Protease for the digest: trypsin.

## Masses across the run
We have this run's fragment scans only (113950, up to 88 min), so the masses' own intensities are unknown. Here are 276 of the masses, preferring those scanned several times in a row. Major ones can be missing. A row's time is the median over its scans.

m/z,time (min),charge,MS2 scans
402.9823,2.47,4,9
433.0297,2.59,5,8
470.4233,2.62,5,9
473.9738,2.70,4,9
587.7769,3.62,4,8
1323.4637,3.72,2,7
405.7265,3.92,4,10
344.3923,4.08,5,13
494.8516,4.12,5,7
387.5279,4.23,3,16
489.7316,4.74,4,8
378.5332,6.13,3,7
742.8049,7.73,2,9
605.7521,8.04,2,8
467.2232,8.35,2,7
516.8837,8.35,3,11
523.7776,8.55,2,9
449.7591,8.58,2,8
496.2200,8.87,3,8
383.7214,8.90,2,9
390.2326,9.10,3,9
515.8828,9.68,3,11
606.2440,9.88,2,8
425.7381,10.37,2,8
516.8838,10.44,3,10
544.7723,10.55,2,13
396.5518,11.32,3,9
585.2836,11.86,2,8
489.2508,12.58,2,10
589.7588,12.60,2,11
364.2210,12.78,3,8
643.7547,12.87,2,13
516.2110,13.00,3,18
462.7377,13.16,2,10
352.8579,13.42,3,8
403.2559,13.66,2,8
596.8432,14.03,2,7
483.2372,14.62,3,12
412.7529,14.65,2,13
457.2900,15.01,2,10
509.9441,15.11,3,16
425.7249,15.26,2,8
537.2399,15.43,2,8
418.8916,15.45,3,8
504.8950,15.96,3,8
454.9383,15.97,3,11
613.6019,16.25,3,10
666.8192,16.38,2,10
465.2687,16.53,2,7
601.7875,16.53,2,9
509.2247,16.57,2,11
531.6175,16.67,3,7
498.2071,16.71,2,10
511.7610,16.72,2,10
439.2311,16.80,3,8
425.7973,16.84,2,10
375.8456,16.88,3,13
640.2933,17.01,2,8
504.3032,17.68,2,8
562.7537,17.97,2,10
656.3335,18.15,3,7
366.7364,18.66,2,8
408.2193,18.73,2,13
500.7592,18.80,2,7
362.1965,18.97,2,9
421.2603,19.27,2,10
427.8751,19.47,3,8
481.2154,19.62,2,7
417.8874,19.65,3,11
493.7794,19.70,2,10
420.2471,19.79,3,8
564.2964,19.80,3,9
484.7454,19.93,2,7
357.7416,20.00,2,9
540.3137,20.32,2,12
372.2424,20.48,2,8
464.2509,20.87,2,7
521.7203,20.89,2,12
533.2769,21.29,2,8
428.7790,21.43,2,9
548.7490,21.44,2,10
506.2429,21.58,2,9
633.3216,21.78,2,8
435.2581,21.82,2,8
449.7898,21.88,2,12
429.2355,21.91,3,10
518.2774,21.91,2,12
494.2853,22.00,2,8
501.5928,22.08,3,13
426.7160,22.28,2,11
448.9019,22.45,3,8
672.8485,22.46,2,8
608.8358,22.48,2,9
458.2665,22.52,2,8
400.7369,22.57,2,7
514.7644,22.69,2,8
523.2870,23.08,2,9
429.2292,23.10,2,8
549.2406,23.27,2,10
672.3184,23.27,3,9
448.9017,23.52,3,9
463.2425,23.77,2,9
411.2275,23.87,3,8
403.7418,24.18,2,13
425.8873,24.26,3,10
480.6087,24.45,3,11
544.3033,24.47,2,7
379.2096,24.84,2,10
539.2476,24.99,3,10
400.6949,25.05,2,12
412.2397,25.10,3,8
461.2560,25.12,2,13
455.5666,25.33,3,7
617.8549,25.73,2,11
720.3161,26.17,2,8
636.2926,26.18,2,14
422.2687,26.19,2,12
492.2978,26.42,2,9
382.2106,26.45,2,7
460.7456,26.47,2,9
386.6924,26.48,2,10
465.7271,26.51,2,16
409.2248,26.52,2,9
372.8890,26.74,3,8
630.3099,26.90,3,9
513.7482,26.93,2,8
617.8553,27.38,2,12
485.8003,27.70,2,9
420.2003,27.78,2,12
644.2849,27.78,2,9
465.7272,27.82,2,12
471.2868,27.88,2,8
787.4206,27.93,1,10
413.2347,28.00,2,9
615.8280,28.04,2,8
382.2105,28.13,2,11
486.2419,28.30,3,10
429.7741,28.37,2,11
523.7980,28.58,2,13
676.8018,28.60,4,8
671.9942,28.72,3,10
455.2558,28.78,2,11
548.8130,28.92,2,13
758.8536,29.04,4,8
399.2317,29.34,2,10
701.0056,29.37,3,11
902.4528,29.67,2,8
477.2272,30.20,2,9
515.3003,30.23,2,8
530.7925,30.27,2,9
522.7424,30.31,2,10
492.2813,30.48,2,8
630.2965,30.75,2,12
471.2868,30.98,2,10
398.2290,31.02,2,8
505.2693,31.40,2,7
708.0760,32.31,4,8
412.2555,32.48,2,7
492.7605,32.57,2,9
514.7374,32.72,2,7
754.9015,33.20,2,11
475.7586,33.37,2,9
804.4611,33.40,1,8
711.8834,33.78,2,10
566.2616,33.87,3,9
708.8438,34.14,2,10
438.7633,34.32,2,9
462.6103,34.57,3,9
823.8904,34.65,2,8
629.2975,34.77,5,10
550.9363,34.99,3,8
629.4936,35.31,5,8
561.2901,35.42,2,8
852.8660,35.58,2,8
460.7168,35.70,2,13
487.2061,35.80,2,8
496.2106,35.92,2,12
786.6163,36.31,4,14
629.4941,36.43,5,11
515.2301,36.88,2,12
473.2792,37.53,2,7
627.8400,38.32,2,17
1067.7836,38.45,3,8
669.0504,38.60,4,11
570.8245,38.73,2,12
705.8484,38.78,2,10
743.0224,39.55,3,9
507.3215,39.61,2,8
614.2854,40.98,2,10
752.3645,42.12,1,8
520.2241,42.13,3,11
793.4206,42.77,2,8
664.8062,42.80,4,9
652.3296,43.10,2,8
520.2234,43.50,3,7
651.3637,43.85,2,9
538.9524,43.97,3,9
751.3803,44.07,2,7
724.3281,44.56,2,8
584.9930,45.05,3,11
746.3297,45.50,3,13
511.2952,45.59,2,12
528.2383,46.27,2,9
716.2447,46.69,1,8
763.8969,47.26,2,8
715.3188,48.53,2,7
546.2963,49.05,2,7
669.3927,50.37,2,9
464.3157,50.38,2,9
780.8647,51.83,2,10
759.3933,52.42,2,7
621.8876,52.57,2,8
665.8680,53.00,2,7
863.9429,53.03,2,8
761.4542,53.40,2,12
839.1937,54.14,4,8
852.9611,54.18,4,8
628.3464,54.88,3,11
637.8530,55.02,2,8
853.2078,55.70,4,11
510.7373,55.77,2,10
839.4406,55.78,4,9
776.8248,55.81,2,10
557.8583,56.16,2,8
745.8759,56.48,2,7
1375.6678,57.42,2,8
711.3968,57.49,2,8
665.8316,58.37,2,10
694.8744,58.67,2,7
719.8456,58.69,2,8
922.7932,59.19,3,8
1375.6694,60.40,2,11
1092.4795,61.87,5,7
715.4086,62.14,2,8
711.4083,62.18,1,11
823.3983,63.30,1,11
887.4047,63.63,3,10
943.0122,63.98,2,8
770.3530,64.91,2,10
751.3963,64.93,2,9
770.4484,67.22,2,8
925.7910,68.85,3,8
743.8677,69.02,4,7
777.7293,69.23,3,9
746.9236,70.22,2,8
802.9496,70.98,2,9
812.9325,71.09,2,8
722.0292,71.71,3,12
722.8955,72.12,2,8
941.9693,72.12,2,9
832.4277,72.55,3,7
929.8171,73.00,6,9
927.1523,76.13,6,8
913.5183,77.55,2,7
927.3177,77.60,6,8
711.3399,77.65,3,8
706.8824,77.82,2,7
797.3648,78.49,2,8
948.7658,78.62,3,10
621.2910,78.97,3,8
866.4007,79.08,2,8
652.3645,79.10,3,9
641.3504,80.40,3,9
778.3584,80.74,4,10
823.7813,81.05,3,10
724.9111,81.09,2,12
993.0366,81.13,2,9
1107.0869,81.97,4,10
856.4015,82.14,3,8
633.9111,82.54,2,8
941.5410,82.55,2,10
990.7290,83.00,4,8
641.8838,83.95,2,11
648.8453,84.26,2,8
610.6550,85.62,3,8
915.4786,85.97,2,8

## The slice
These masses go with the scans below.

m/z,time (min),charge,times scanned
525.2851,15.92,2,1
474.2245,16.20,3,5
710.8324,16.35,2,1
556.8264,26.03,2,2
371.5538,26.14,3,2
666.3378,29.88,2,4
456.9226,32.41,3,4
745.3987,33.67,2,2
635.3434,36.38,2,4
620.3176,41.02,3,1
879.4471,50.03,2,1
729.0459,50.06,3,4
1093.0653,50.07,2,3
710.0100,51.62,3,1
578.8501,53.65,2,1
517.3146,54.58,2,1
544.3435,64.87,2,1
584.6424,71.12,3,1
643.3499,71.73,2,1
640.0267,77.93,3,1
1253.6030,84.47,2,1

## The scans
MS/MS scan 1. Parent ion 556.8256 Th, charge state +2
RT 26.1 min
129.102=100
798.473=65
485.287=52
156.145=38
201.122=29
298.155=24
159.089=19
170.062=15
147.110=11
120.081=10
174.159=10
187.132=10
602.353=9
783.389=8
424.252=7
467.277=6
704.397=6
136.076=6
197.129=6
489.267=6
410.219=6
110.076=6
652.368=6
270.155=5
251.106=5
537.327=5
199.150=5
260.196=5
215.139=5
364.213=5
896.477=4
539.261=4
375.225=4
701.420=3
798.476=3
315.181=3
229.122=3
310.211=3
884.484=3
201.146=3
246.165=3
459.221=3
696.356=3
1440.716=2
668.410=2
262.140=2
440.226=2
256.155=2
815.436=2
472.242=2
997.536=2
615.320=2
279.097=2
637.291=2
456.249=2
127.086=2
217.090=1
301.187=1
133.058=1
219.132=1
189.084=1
Identified fragments:
147.110 → y1
262.140 → y2
375.225 → y3
489.267 → y4
602.353 → y5
701.420 → y6
798.473 → y7
315.181 → b2
256.155 → b4^2+
129.102 → y1-18
472.242 → y4-17
298.155 → b2-17
310.211 → int PVL
456.249 → int LNLD
652.368 → int PVLNLD
159.089 → immonium W
Plausible peptides: {"WKPVLNLDK": 0.99}

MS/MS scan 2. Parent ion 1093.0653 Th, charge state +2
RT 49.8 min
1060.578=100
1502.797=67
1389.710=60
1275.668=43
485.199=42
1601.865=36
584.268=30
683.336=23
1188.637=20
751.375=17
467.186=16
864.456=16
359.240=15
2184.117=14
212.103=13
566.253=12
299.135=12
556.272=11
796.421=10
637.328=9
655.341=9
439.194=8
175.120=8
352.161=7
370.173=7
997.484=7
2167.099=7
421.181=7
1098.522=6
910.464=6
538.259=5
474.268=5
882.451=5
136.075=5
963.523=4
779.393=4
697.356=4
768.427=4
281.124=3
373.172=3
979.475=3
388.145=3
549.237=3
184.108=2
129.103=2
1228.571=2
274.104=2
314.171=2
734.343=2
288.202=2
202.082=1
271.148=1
Identified fragments:
175.120 → y1
288.202 → y2
359.240 → y3
474.268 → y4
637.328 → y5
751.375 → y6
864.456 → y7
963.523 → y8
1060.578 → y9
1188.637 → y10
1275.668 → y11
1389.710 → y12
1502.797 → y13
1601.865 → y14
212.103 → b2
299.135 → b3
370.173 → b4
485.199 → b5
584.268 → b6
683.336 → b7
796.421 → b8
910.464 → b9
734.343 → y6-17
281.124 → b3-18
352.161 → b4-18
467.186 → b5-18
566.253 → b6-18
779.393 → b8-17
979.475 → b10-18
184.108 → a2
556.272 → a6
655.341 → a7
768.427 → a8
202.082 → int NS
274.104 → int SAD
314.171 → int DVV
373.172 → int SADV
388.145 → int NSAD
136.075 → immonium Y
Plausible peptides: {"PNSADVVLNSQPVLNYDALR": 0.99}

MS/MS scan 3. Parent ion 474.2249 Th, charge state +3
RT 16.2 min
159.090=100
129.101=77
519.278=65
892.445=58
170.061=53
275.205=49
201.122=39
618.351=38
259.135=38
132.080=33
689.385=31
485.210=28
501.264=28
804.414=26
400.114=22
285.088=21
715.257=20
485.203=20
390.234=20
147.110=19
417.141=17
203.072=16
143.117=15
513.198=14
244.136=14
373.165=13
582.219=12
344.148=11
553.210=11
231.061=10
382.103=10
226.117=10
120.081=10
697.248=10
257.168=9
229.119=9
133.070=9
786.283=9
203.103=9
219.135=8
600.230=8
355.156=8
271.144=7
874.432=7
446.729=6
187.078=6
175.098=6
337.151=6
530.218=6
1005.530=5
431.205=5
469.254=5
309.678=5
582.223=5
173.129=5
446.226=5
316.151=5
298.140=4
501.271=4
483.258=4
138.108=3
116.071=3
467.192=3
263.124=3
Identified fragments:
147.110 → y1
275.205 → y2
138.108 → y2^2+
390.234 → y3
519.278 → y4
618.351 → y5
309.678 → y5^2+
689.385 → y6
804.414 → y7
446.226 → y8^2+
417.141 → b3
530.218 → b4
129.101 → y1-18
501.264 → y4-18
874.432 → y8-17
298.140 → int DIS-18
316.151 → int DIS
344.148 → int DDI
159.090 → immonium W
Plausible peptides: {"WDDISDAVEDKK": 0.99}

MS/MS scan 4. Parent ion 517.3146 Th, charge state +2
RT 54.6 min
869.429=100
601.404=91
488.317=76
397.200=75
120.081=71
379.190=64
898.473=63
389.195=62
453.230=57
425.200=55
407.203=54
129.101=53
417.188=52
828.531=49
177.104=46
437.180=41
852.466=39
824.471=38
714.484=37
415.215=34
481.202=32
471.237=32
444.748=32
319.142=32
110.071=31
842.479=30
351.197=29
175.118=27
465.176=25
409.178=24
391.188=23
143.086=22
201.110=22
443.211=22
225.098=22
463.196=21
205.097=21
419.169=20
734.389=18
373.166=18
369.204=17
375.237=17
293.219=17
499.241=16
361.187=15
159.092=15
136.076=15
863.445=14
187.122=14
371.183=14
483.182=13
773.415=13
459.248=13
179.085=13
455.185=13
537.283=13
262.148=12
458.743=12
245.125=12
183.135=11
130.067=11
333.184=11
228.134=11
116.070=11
Identified fragments:
175.118 → y1
262.148 → y2
375.237 → y3
488.317 → y4
601.404 → y5
714.484 → y6
828.531 → y7
205.097 → b2
319.142 → b3
245.125 → y2-17
177.104 → a2
120.081 → immonium F
Plausible peptides: {"GFNLILISR with an M+1 precursor": 0.99}

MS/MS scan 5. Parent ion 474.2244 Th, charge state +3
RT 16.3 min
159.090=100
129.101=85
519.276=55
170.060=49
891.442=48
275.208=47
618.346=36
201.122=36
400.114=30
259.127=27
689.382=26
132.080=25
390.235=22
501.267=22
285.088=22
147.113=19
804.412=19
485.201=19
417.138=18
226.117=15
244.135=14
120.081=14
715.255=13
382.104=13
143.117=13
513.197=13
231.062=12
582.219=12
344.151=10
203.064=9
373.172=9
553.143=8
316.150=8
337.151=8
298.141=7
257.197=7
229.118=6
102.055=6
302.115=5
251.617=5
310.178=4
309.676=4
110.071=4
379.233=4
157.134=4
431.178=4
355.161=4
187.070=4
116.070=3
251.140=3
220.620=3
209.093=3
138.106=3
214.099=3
The same precursor as scan 3 and at about the same time. Recurring here: that scan's y2, y2^2+, y3, y4, y5, y5^2+, y6 and y7.
Identified fragments:
147.113 → y1
275.208 → y2
138.106 → y2^2+
390.235 → y3
519.276 → y4
618.346 → y5
309.676 → y5^2+
689.382 → y6
804.412 → y7
891.442 → y8
302.115 → b2
417.138 → b3
129.101 → y1-18
257.197 → y2-18
501.267 → y4-18
251.140 → y4-18^2+
187.070 → int DA
201.122 → int IS
203.064 → int SD
229.118 → int DI
231.062 → int DD
298.141 → int DIS-18
316.150 → int DIS
355.161 → int EDK-18
373.172 → int EDK
431.178 → int DDIS
102.055 → immonium E
159.090 → immonium W
Plausible peptides: {"WDDISDAVEDKK": 0.99}

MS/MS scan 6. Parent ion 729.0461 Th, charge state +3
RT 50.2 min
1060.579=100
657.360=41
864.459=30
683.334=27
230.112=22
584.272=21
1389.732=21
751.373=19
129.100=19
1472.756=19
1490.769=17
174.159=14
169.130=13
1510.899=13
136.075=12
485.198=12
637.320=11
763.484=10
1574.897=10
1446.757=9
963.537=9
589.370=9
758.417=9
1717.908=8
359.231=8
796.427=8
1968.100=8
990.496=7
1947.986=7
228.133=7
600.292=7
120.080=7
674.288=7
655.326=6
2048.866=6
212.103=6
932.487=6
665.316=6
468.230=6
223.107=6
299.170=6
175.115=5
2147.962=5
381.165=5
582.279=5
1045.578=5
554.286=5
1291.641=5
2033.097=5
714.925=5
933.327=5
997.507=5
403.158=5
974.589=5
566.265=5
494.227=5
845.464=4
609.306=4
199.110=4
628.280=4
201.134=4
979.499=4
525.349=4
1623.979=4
Same neutral mass as scan 2, in a different charge state and at about the same time. Recurring here: scan 2's b7, b8, y5, y6, y7, y8, y9 and y12.
Identified fragments:
637.320 → y5
751.373 → y6
864.459 → y7
963.537 → y8
1060.579 → y9
1389.732 → y12
212.103 → b2
485.198 → b5
584.272 → b6
683.334 → b7
796.427 → b8
997.507 → b10
566.265 → b6-18
665.316 → b7-18
979.499 → b10-18
228.133 → int LN
136.075 → immonium Y
Plausible peptides: {"PNSADVVLNSQPVLNYDALR": 0.99}

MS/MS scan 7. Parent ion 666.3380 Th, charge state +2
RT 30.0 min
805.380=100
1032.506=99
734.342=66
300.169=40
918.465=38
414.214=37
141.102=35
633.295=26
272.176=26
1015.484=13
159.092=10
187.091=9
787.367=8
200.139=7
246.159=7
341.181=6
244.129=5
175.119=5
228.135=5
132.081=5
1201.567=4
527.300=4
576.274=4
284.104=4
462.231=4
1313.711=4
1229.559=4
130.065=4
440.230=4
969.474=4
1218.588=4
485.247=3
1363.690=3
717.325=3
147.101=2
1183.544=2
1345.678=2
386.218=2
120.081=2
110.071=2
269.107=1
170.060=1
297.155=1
Identified fragments:
175.119 → y1
246.159 → y2
462.231 → y4
576.274 → y5
633.295 → y6
734.342 → y7
805.380 → y8
918.465 → y9
1032.506 → y10
1218.588 → y11
300.169 → b2
414.214 → b3
527.300 → b4
787.367 → y8-18
1015.484 → y10-17
1201.567 → y11-17
272.176 → a2
386.218 → a3
200.139 → int NL-28
228.135 → int NL
159.092 → immonium W
Plausible peptides: {"LWNLATGNSEAR": 0.99}

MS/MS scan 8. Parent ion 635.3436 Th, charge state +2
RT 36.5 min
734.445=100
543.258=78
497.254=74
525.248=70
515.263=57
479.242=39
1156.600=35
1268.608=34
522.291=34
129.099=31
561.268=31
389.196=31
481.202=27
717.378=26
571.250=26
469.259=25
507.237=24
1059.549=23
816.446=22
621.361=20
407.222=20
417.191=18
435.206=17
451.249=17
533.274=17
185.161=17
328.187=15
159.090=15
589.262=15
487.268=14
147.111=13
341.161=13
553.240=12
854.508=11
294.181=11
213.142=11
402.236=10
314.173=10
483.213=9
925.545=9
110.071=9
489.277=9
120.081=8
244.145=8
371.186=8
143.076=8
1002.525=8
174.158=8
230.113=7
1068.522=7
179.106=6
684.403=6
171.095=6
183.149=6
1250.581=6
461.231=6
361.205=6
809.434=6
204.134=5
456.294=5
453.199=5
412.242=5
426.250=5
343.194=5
Identified fragments:
147.111 → y1
204.134 → y2
402.236 → y4
717.378 → y7
816.446 → y8
1002.525 → y9
1059.549 → y10
1156.600 → y11
183.149 → a2
159.090 → immonium W
Plausible peptides: {"IPGWVVESPTGK": 0.90}

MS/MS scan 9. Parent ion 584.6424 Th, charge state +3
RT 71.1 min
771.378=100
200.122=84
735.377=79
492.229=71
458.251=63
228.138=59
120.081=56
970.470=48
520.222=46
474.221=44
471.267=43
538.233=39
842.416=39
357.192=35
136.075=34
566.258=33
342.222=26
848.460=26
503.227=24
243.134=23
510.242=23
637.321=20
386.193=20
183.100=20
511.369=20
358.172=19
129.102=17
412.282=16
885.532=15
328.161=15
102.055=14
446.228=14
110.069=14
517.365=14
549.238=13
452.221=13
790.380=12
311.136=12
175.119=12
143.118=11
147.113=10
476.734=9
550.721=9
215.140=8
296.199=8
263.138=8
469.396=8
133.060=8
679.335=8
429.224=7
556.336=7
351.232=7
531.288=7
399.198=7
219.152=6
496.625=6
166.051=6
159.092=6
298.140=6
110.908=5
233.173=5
Identified fragments: nothing assigned
Plausible peptides: no confident match

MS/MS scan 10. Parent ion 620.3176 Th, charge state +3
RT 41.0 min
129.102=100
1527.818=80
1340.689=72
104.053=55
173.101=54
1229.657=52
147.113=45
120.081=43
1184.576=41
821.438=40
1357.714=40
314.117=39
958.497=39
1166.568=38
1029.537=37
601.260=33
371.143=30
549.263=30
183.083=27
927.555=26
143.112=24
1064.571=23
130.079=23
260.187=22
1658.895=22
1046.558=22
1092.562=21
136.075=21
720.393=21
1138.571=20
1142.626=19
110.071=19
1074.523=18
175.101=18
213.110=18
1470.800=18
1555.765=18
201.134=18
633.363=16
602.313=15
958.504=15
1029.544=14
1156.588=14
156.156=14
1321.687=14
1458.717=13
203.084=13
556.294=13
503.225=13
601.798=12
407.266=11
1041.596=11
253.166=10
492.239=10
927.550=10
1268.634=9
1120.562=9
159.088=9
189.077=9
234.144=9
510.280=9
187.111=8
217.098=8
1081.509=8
Identified fragments:
147.113 → y1
407.266 → y3
633.363 → y5
720.393 → y6
821.438 → y7
958.497 → y8
1029.537 → y9
1142.626 → y10
1229.657 → y11
1357.714 → y12
1470.800 → y13
1527.818 → y14
129.102 → y1-18
1340.689 → y12-17
314.117 → b3-18
371.143 → b4-18
203.084 → int AM
104.053 → immonium M
110.071 → immonium H
120.081 → immonium F
Plausible peptides: {"EAMGIQSLAHTSPEFIK": 0.99}

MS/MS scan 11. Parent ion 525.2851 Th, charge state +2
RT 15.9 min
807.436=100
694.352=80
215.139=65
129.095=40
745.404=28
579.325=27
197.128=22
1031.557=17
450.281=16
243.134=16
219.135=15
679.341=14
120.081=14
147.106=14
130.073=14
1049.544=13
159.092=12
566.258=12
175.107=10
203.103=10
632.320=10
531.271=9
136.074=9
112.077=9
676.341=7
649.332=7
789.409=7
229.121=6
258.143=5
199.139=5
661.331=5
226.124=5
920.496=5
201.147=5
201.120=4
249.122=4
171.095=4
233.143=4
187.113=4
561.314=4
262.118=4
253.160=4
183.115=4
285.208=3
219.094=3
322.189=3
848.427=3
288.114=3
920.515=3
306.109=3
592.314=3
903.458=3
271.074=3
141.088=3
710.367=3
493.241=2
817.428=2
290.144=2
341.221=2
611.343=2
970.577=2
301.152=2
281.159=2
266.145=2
Identified fragments:
450.281 → y3
579.325 → y4
694.352 → y5
807.436 → y6
920.515 → y7
243.134 → b2
903.458 → b7
561.314 → y4-18
281.159 → y4-18^2+
676.341 → y5-18
215.139 → a2
120.081 → immonium F
Plausible peptides: {"EIIDEFRK": 0.99}

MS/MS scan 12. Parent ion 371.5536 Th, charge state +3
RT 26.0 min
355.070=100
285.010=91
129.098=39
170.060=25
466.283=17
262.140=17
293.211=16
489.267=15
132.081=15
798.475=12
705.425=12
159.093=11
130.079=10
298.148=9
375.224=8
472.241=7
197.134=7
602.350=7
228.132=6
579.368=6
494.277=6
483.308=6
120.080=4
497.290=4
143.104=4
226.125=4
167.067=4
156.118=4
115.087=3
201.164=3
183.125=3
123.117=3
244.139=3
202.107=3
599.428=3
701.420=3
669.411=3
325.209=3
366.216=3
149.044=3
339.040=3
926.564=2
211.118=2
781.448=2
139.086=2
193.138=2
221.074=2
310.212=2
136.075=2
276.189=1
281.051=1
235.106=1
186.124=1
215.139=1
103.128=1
The same neutral mass as scan 1, at another charge and at about the same time. The peaks in common include that scan's y2, y3, y4, y5, y6 and y7.
Identified fragments:
262.140 → y2
375.224 → y3
489.267 → y4
602.350 → y5
701.420 → y6
798.475 → y7
926.564 → y8
472.241 → y4-17
781.448 → y7-17
494.277 → b4-17
159.093 → immonium W
Plausible peptides: {"WKPVLNLDK": 0.99}

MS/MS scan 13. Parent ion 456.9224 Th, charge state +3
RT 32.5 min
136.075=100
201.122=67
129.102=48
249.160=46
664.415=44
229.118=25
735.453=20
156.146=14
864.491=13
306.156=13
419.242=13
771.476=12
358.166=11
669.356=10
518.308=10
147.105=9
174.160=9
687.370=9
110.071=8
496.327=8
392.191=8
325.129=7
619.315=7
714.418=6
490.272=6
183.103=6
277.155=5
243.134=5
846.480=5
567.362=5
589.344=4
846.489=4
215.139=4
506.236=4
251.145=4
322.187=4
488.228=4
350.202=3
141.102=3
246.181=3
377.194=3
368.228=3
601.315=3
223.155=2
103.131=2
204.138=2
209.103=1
Identified fragments:
246.181 → y2
496.327 → y4
567.362 → y5
664.415 → y6
735.453 → y7
368.228 → y7^2+
864.491 → y8
277.155 → b2
129.102 → y1-18
846.480 → y8-18
249.160 → a2
201.122 → int ID-28
209.103 → int AH
215.139 → int LE-28
229.118 → int ID
243.134 → int LE
306.156 → int PAH
322.187 → int AHI
377.194 → int APAH
419.242 → int PAHI
518.308 → int PAHIV
110.071 → immonium H
136.075 → immonium Y
Plausible peptides: {"YIDLEAPAHIVK": 0.99}

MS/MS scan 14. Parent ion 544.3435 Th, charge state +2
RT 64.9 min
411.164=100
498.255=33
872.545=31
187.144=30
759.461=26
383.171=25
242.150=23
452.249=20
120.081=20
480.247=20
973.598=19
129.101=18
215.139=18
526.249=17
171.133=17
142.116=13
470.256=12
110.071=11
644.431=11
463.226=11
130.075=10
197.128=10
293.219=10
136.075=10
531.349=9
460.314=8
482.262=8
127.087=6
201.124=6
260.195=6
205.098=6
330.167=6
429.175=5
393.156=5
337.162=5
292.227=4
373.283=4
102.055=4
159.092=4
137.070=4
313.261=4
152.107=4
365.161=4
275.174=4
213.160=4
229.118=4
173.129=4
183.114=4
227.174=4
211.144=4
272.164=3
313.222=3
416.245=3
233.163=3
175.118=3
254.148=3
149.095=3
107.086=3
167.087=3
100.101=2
Identified fragments:
260.195 → y2
373.283 → y3
460.314 → y4
531.349 → y5
644.431 → y6
759.461 → y7
872.545 → y8
973.598 → y9
215.139 → b2
129.101 → y1-18
197.128 → b2-18
187.144 → a2
330.167 → int TLD
Plausible peptides: {"ITLDIASLIK with an M+1 precursor": 0.99}

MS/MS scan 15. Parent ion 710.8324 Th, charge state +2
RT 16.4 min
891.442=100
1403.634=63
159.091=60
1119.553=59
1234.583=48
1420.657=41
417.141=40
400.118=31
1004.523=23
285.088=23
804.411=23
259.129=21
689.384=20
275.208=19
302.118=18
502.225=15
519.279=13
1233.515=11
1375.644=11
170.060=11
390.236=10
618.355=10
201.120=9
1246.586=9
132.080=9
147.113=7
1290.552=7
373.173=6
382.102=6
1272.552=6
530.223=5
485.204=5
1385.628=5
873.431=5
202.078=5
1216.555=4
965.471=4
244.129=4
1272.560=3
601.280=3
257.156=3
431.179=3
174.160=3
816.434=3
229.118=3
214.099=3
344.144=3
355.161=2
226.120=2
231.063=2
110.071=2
The same neutral mass as scan 5, at another charge and at about the same time. The peaks in common include scan 5's b3, y1, y2, y3, y4, y6, y7 and y8.
Identified fragments:
147.113 → y1
275.208 → y2
390.236 → y3
519.279 → y4
689.384 → y6
804.411 → y7
891.442 → y8
1004.523 → y9
1119.553 → y10
1234.583 → y11
302.118 → b2
417.141 → b3
530.223 → b4
873.431 → y8-18
1420.657 → precursor
229.118 → int DI
231.063 → int DD
244.129 → int DK
344.144 → int DDI
355.161 → int EDK-18
373.173 → int EDK
431.179 → int DDIS
159.091 → immonium W
Plausible peptides: {"WDDISDAVEDKK": 0.99}

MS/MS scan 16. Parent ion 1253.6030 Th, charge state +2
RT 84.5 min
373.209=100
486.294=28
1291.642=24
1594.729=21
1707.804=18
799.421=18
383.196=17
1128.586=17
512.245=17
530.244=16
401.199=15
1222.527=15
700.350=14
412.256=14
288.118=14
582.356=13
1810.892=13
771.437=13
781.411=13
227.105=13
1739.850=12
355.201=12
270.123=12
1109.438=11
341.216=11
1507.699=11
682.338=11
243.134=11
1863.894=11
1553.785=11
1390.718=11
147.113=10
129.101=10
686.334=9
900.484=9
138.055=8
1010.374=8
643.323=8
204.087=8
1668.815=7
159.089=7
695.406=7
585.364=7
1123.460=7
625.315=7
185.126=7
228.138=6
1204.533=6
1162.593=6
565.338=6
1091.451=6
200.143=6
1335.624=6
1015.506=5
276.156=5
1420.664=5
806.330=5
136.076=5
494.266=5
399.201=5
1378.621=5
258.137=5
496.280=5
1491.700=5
Identified fragments:
147.113 → y1
276.156 → y2
373.209 → y3
486.294 → y4
585.364 → y5
771.437 → y6
900.484 → y7
1015.506 → y8
1162.593 → y9
1291.642 → y10
1420.664 → y11
1507.699 → y12
1594.729 → y13
1707.804 → y14
1863.894 → y16
288.118 → b3
401.199 → b4
530.244 → b5
643.323 → b6
700.350 → b7
799.421 → b8
1491.700 → b14
129.101 → y1-18
355.201 → y3-18
383.196 → b4-18
512.245 → b5-18
625.315 → b6-18
682.338 → b7-18
781.411 → b8-18
185.126 → int AL
227.105 → int PE
243.134 → int LE
159.089 → immonium W
Plausible peptides: {"ESALELGVLSSEEFDEWVIPEK": 0.90}

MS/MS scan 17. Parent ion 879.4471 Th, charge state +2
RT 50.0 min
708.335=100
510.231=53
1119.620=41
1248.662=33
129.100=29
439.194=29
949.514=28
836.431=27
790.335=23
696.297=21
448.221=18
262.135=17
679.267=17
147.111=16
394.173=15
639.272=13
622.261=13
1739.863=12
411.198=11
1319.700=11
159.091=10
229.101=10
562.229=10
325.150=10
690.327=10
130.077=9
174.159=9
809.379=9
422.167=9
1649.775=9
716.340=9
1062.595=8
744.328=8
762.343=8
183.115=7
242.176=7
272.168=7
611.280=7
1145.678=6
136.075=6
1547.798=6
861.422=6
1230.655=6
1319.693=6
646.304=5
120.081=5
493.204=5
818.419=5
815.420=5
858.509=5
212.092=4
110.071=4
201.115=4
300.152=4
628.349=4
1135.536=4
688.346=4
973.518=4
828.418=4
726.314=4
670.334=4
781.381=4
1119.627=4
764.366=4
Identified fragments:
147.111 → y1
448.221 → y3
611.280 → y4
708.335 → y5
836.431 → y6
949.514 → y7
1062.595 → y8
1119.620 → y9
1248.662 → y10
1319.700 → y11
1547.798 → y13
325.150 → b3
439.194 → b4
510.231 → b5
639.272 → b6
696.297 → b7
809.379 → b8
690.327 → y5-18
818.419 → y6-18
1230.655 → y10-18
815.420 → y14-17^2+
422.167 → b4-17
493.204 → b5-17
679.267 → b7-17
183.115 → a2
411.198 → a4
781.381 → a8
562.229 → int PYWD
136.075 → immonium Y
159.091 → immonium W
Plausible peptides: {"[Gln->pyro-Glu]-QVNNAEGILKPYWDK": 0.99}

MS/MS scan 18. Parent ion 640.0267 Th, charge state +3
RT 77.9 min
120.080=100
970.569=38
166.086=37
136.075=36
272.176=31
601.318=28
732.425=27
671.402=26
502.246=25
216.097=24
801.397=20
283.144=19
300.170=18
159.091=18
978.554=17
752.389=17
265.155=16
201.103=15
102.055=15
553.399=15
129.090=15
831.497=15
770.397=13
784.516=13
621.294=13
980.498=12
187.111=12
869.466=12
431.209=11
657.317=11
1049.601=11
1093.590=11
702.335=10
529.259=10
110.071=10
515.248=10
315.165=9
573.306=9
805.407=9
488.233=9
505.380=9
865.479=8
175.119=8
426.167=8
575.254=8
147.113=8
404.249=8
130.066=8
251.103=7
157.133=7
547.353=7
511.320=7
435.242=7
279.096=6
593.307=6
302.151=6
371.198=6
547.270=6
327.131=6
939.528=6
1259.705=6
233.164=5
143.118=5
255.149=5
Identified fragments:
147.113 → y1
404.249 → y4
732.425 → y7
831.497 → y8
978.554 → y9
1049.601 → y10
315.165 → b3
657.317 → b6
770.397 → b7
869.466 → b8
752.389 → b7-18
102.055 → immonium E
120.080 → immonium F
Plausible peptides: {"QVSNVEIVAFVSQIGSIK": 0.99}

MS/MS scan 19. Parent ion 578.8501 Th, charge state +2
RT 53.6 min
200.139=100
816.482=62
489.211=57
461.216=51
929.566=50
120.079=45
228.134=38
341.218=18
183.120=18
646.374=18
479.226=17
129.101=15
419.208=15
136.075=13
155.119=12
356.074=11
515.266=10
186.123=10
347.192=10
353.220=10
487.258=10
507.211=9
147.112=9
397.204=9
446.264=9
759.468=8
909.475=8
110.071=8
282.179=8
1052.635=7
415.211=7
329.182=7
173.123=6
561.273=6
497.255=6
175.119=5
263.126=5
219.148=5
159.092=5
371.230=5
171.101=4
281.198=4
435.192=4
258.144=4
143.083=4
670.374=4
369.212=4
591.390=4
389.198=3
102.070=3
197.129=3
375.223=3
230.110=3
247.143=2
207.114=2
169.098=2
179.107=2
Identified fragments:
147.112 → y1
347.192 → y3
446.264 → y4
646.374 → y6
759.468 → y7
816.482 → y8
929.566 → y9
228.134 → b2
341.218 → b3
129.101 → y1-18
329.182 → y3-18
371.230 → y7-18^2+
200.139 → a2
258.144 → int GLS
Plausible peptides: {"NLLGLSLVEAK": 0.99}

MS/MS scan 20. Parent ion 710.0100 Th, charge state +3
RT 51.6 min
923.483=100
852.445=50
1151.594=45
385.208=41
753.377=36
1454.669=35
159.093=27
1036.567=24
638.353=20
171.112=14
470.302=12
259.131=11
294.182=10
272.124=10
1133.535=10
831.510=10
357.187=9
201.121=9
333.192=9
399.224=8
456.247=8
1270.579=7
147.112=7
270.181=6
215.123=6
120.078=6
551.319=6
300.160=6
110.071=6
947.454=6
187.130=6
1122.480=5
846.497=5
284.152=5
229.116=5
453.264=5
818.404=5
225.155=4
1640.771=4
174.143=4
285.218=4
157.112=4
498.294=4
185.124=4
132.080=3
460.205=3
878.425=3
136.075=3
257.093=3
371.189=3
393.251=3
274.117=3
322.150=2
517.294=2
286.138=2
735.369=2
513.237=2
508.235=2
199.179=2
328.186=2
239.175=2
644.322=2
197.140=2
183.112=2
Identified fragments:
147.112 → y1
333.192 → y2
818.404 → y6
947.454 → y7
1133.535 → y8
1270.579 → y9
1454.669 → y11
1640.771 → y13
274.117 → b2
110.071 → immonium H
159.093 → immonium W
Plausible peptides: {"WSTISVPSHWELQEDWK": 0.99}
Apparently also in the isolation window: LGVDIAVDSTGVFK (2+, m/z 710.89): b2 171.112, b3 270.181, y2 294.182, b4 385.208, y3 393.251, b5 498.294, y5 551.319, y6 638.353, y7 753.377, y8 852.445, y9 923.483, y10 1036.567, y11 1151.594

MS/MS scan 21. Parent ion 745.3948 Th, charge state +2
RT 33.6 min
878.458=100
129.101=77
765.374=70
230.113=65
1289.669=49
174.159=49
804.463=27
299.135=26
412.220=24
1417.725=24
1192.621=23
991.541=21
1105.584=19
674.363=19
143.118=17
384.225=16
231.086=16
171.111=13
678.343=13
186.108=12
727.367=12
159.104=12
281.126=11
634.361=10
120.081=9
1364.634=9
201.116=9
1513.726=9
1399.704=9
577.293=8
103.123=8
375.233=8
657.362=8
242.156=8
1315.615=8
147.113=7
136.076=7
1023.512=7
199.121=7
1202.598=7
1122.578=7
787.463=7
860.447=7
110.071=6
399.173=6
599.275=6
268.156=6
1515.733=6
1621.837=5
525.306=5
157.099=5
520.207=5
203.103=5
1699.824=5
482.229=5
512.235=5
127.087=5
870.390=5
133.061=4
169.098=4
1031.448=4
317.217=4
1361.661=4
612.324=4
Identified fragments:
375.233 → y3
577.293 → y5
678.343 → y6
765.374 → y7
878.458 → y8
991.541 → y9
1105.584 → y10
1192.621 → y11
1289.669 → y12
860.447 → y8-18
482.229 → b5-17
281.126 → int PSN-18
299.135 → int PSN
412.220 → int LPSN
525.306 → int PSNII
Plausible peptides: {"SLPSNIISTSDVTR": 0.99}

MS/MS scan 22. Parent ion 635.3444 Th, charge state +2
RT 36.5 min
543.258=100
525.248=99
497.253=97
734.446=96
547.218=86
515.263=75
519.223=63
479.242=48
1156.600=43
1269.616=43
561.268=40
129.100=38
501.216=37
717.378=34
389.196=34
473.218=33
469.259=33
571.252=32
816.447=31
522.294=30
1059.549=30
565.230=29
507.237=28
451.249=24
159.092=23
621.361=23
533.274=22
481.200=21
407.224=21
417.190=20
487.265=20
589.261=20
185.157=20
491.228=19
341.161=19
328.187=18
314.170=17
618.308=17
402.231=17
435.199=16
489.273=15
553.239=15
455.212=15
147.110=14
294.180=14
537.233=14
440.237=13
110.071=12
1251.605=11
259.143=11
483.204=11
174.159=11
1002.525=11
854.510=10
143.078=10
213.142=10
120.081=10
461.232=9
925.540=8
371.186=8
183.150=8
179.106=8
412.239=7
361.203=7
Same precursor as scan 8 and at about the same time. Shared peaks include scan 8's y4, y7, y8, y9, y10 and y11.
Identified fragments:
402.231 → y4
618.308 → y6
717.378 → y7
816.447 → y8
1002.525 → y9
1059.549 → y10
1156.600 → y11
183.150 → a2
159.092 → immonium W
Plausible peptides: {"IPGWVVESPTGK": 0.90}

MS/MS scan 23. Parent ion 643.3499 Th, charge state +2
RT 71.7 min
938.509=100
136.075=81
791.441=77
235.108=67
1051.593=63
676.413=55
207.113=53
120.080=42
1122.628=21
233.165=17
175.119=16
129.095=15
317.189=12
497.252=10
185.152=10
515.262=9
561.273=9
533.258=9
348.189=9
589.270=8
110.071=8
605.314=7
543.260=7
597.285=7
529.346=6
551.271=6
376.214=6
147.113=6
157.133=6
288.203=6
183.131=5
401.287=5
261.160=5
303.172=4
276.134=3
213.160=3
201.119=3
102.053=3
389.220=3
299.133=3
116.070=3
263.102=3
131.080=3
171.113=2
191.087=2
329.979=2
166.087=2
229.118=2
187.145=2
Identified fragments:
175.119 → y1
288.203 → y2
401.287 → y3
529.346 → y4
676.413 → y5
791.441 → y6
938.509 → y7
1051.593 → y8
1122.628 → y9
235.108 → b2
348.189 → b3
207.113 → a2
233.165 → int LF-28
261.160 → int LF
263.102 → int FD
276.134 → int FQ
389.220 → int FQI
120.080 → immonium F
136.075 → immonium Y
Plausible peptides: {"YALFDFQILR": 0.99}

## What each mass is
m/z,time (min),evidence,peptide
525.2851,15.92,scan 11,EIIDEFRK
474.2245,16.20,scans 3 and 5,WDDISDAVEDKK
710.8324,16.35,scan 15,WDDISDAVEDKK
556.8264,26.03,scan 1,WKPVLNLDK
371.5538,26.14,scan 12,WKPVLNLDK
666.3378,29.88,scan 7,LWNLATGNSEAR
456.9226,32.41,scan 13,YIDLEAPAHIVK
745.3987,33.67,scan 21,SLPSNIISTSDVTR
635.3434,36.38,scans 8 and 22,IPGWVVESPTGK
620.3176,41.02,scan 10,EAMGIQSLAHTSPEFIK
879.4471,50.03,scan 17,[Gln->pyro-Glu]-QVNNAEGILKPYWDK
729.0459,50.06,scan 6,PNSADVVLNSQPVLNYDALR
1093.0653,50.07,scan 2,PNSADVVLNSQPVLNYDALR
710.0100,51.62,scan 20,WSTISVPSHWELQEDWK
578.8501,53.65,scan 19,NLLGLSLVEAK
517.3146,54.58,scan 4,GFNLILISR with an M+1 precursor
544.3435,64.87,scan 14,ITLDIASLIK with an M+1 precursor
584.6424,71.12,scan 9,unlabelled
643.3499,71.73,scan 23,YALFDFQILR
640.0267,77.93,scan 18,QVSNVEIVAFVSQIGSIK
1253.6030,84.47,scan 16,ESALELGVLSSEEFDEWVIPEK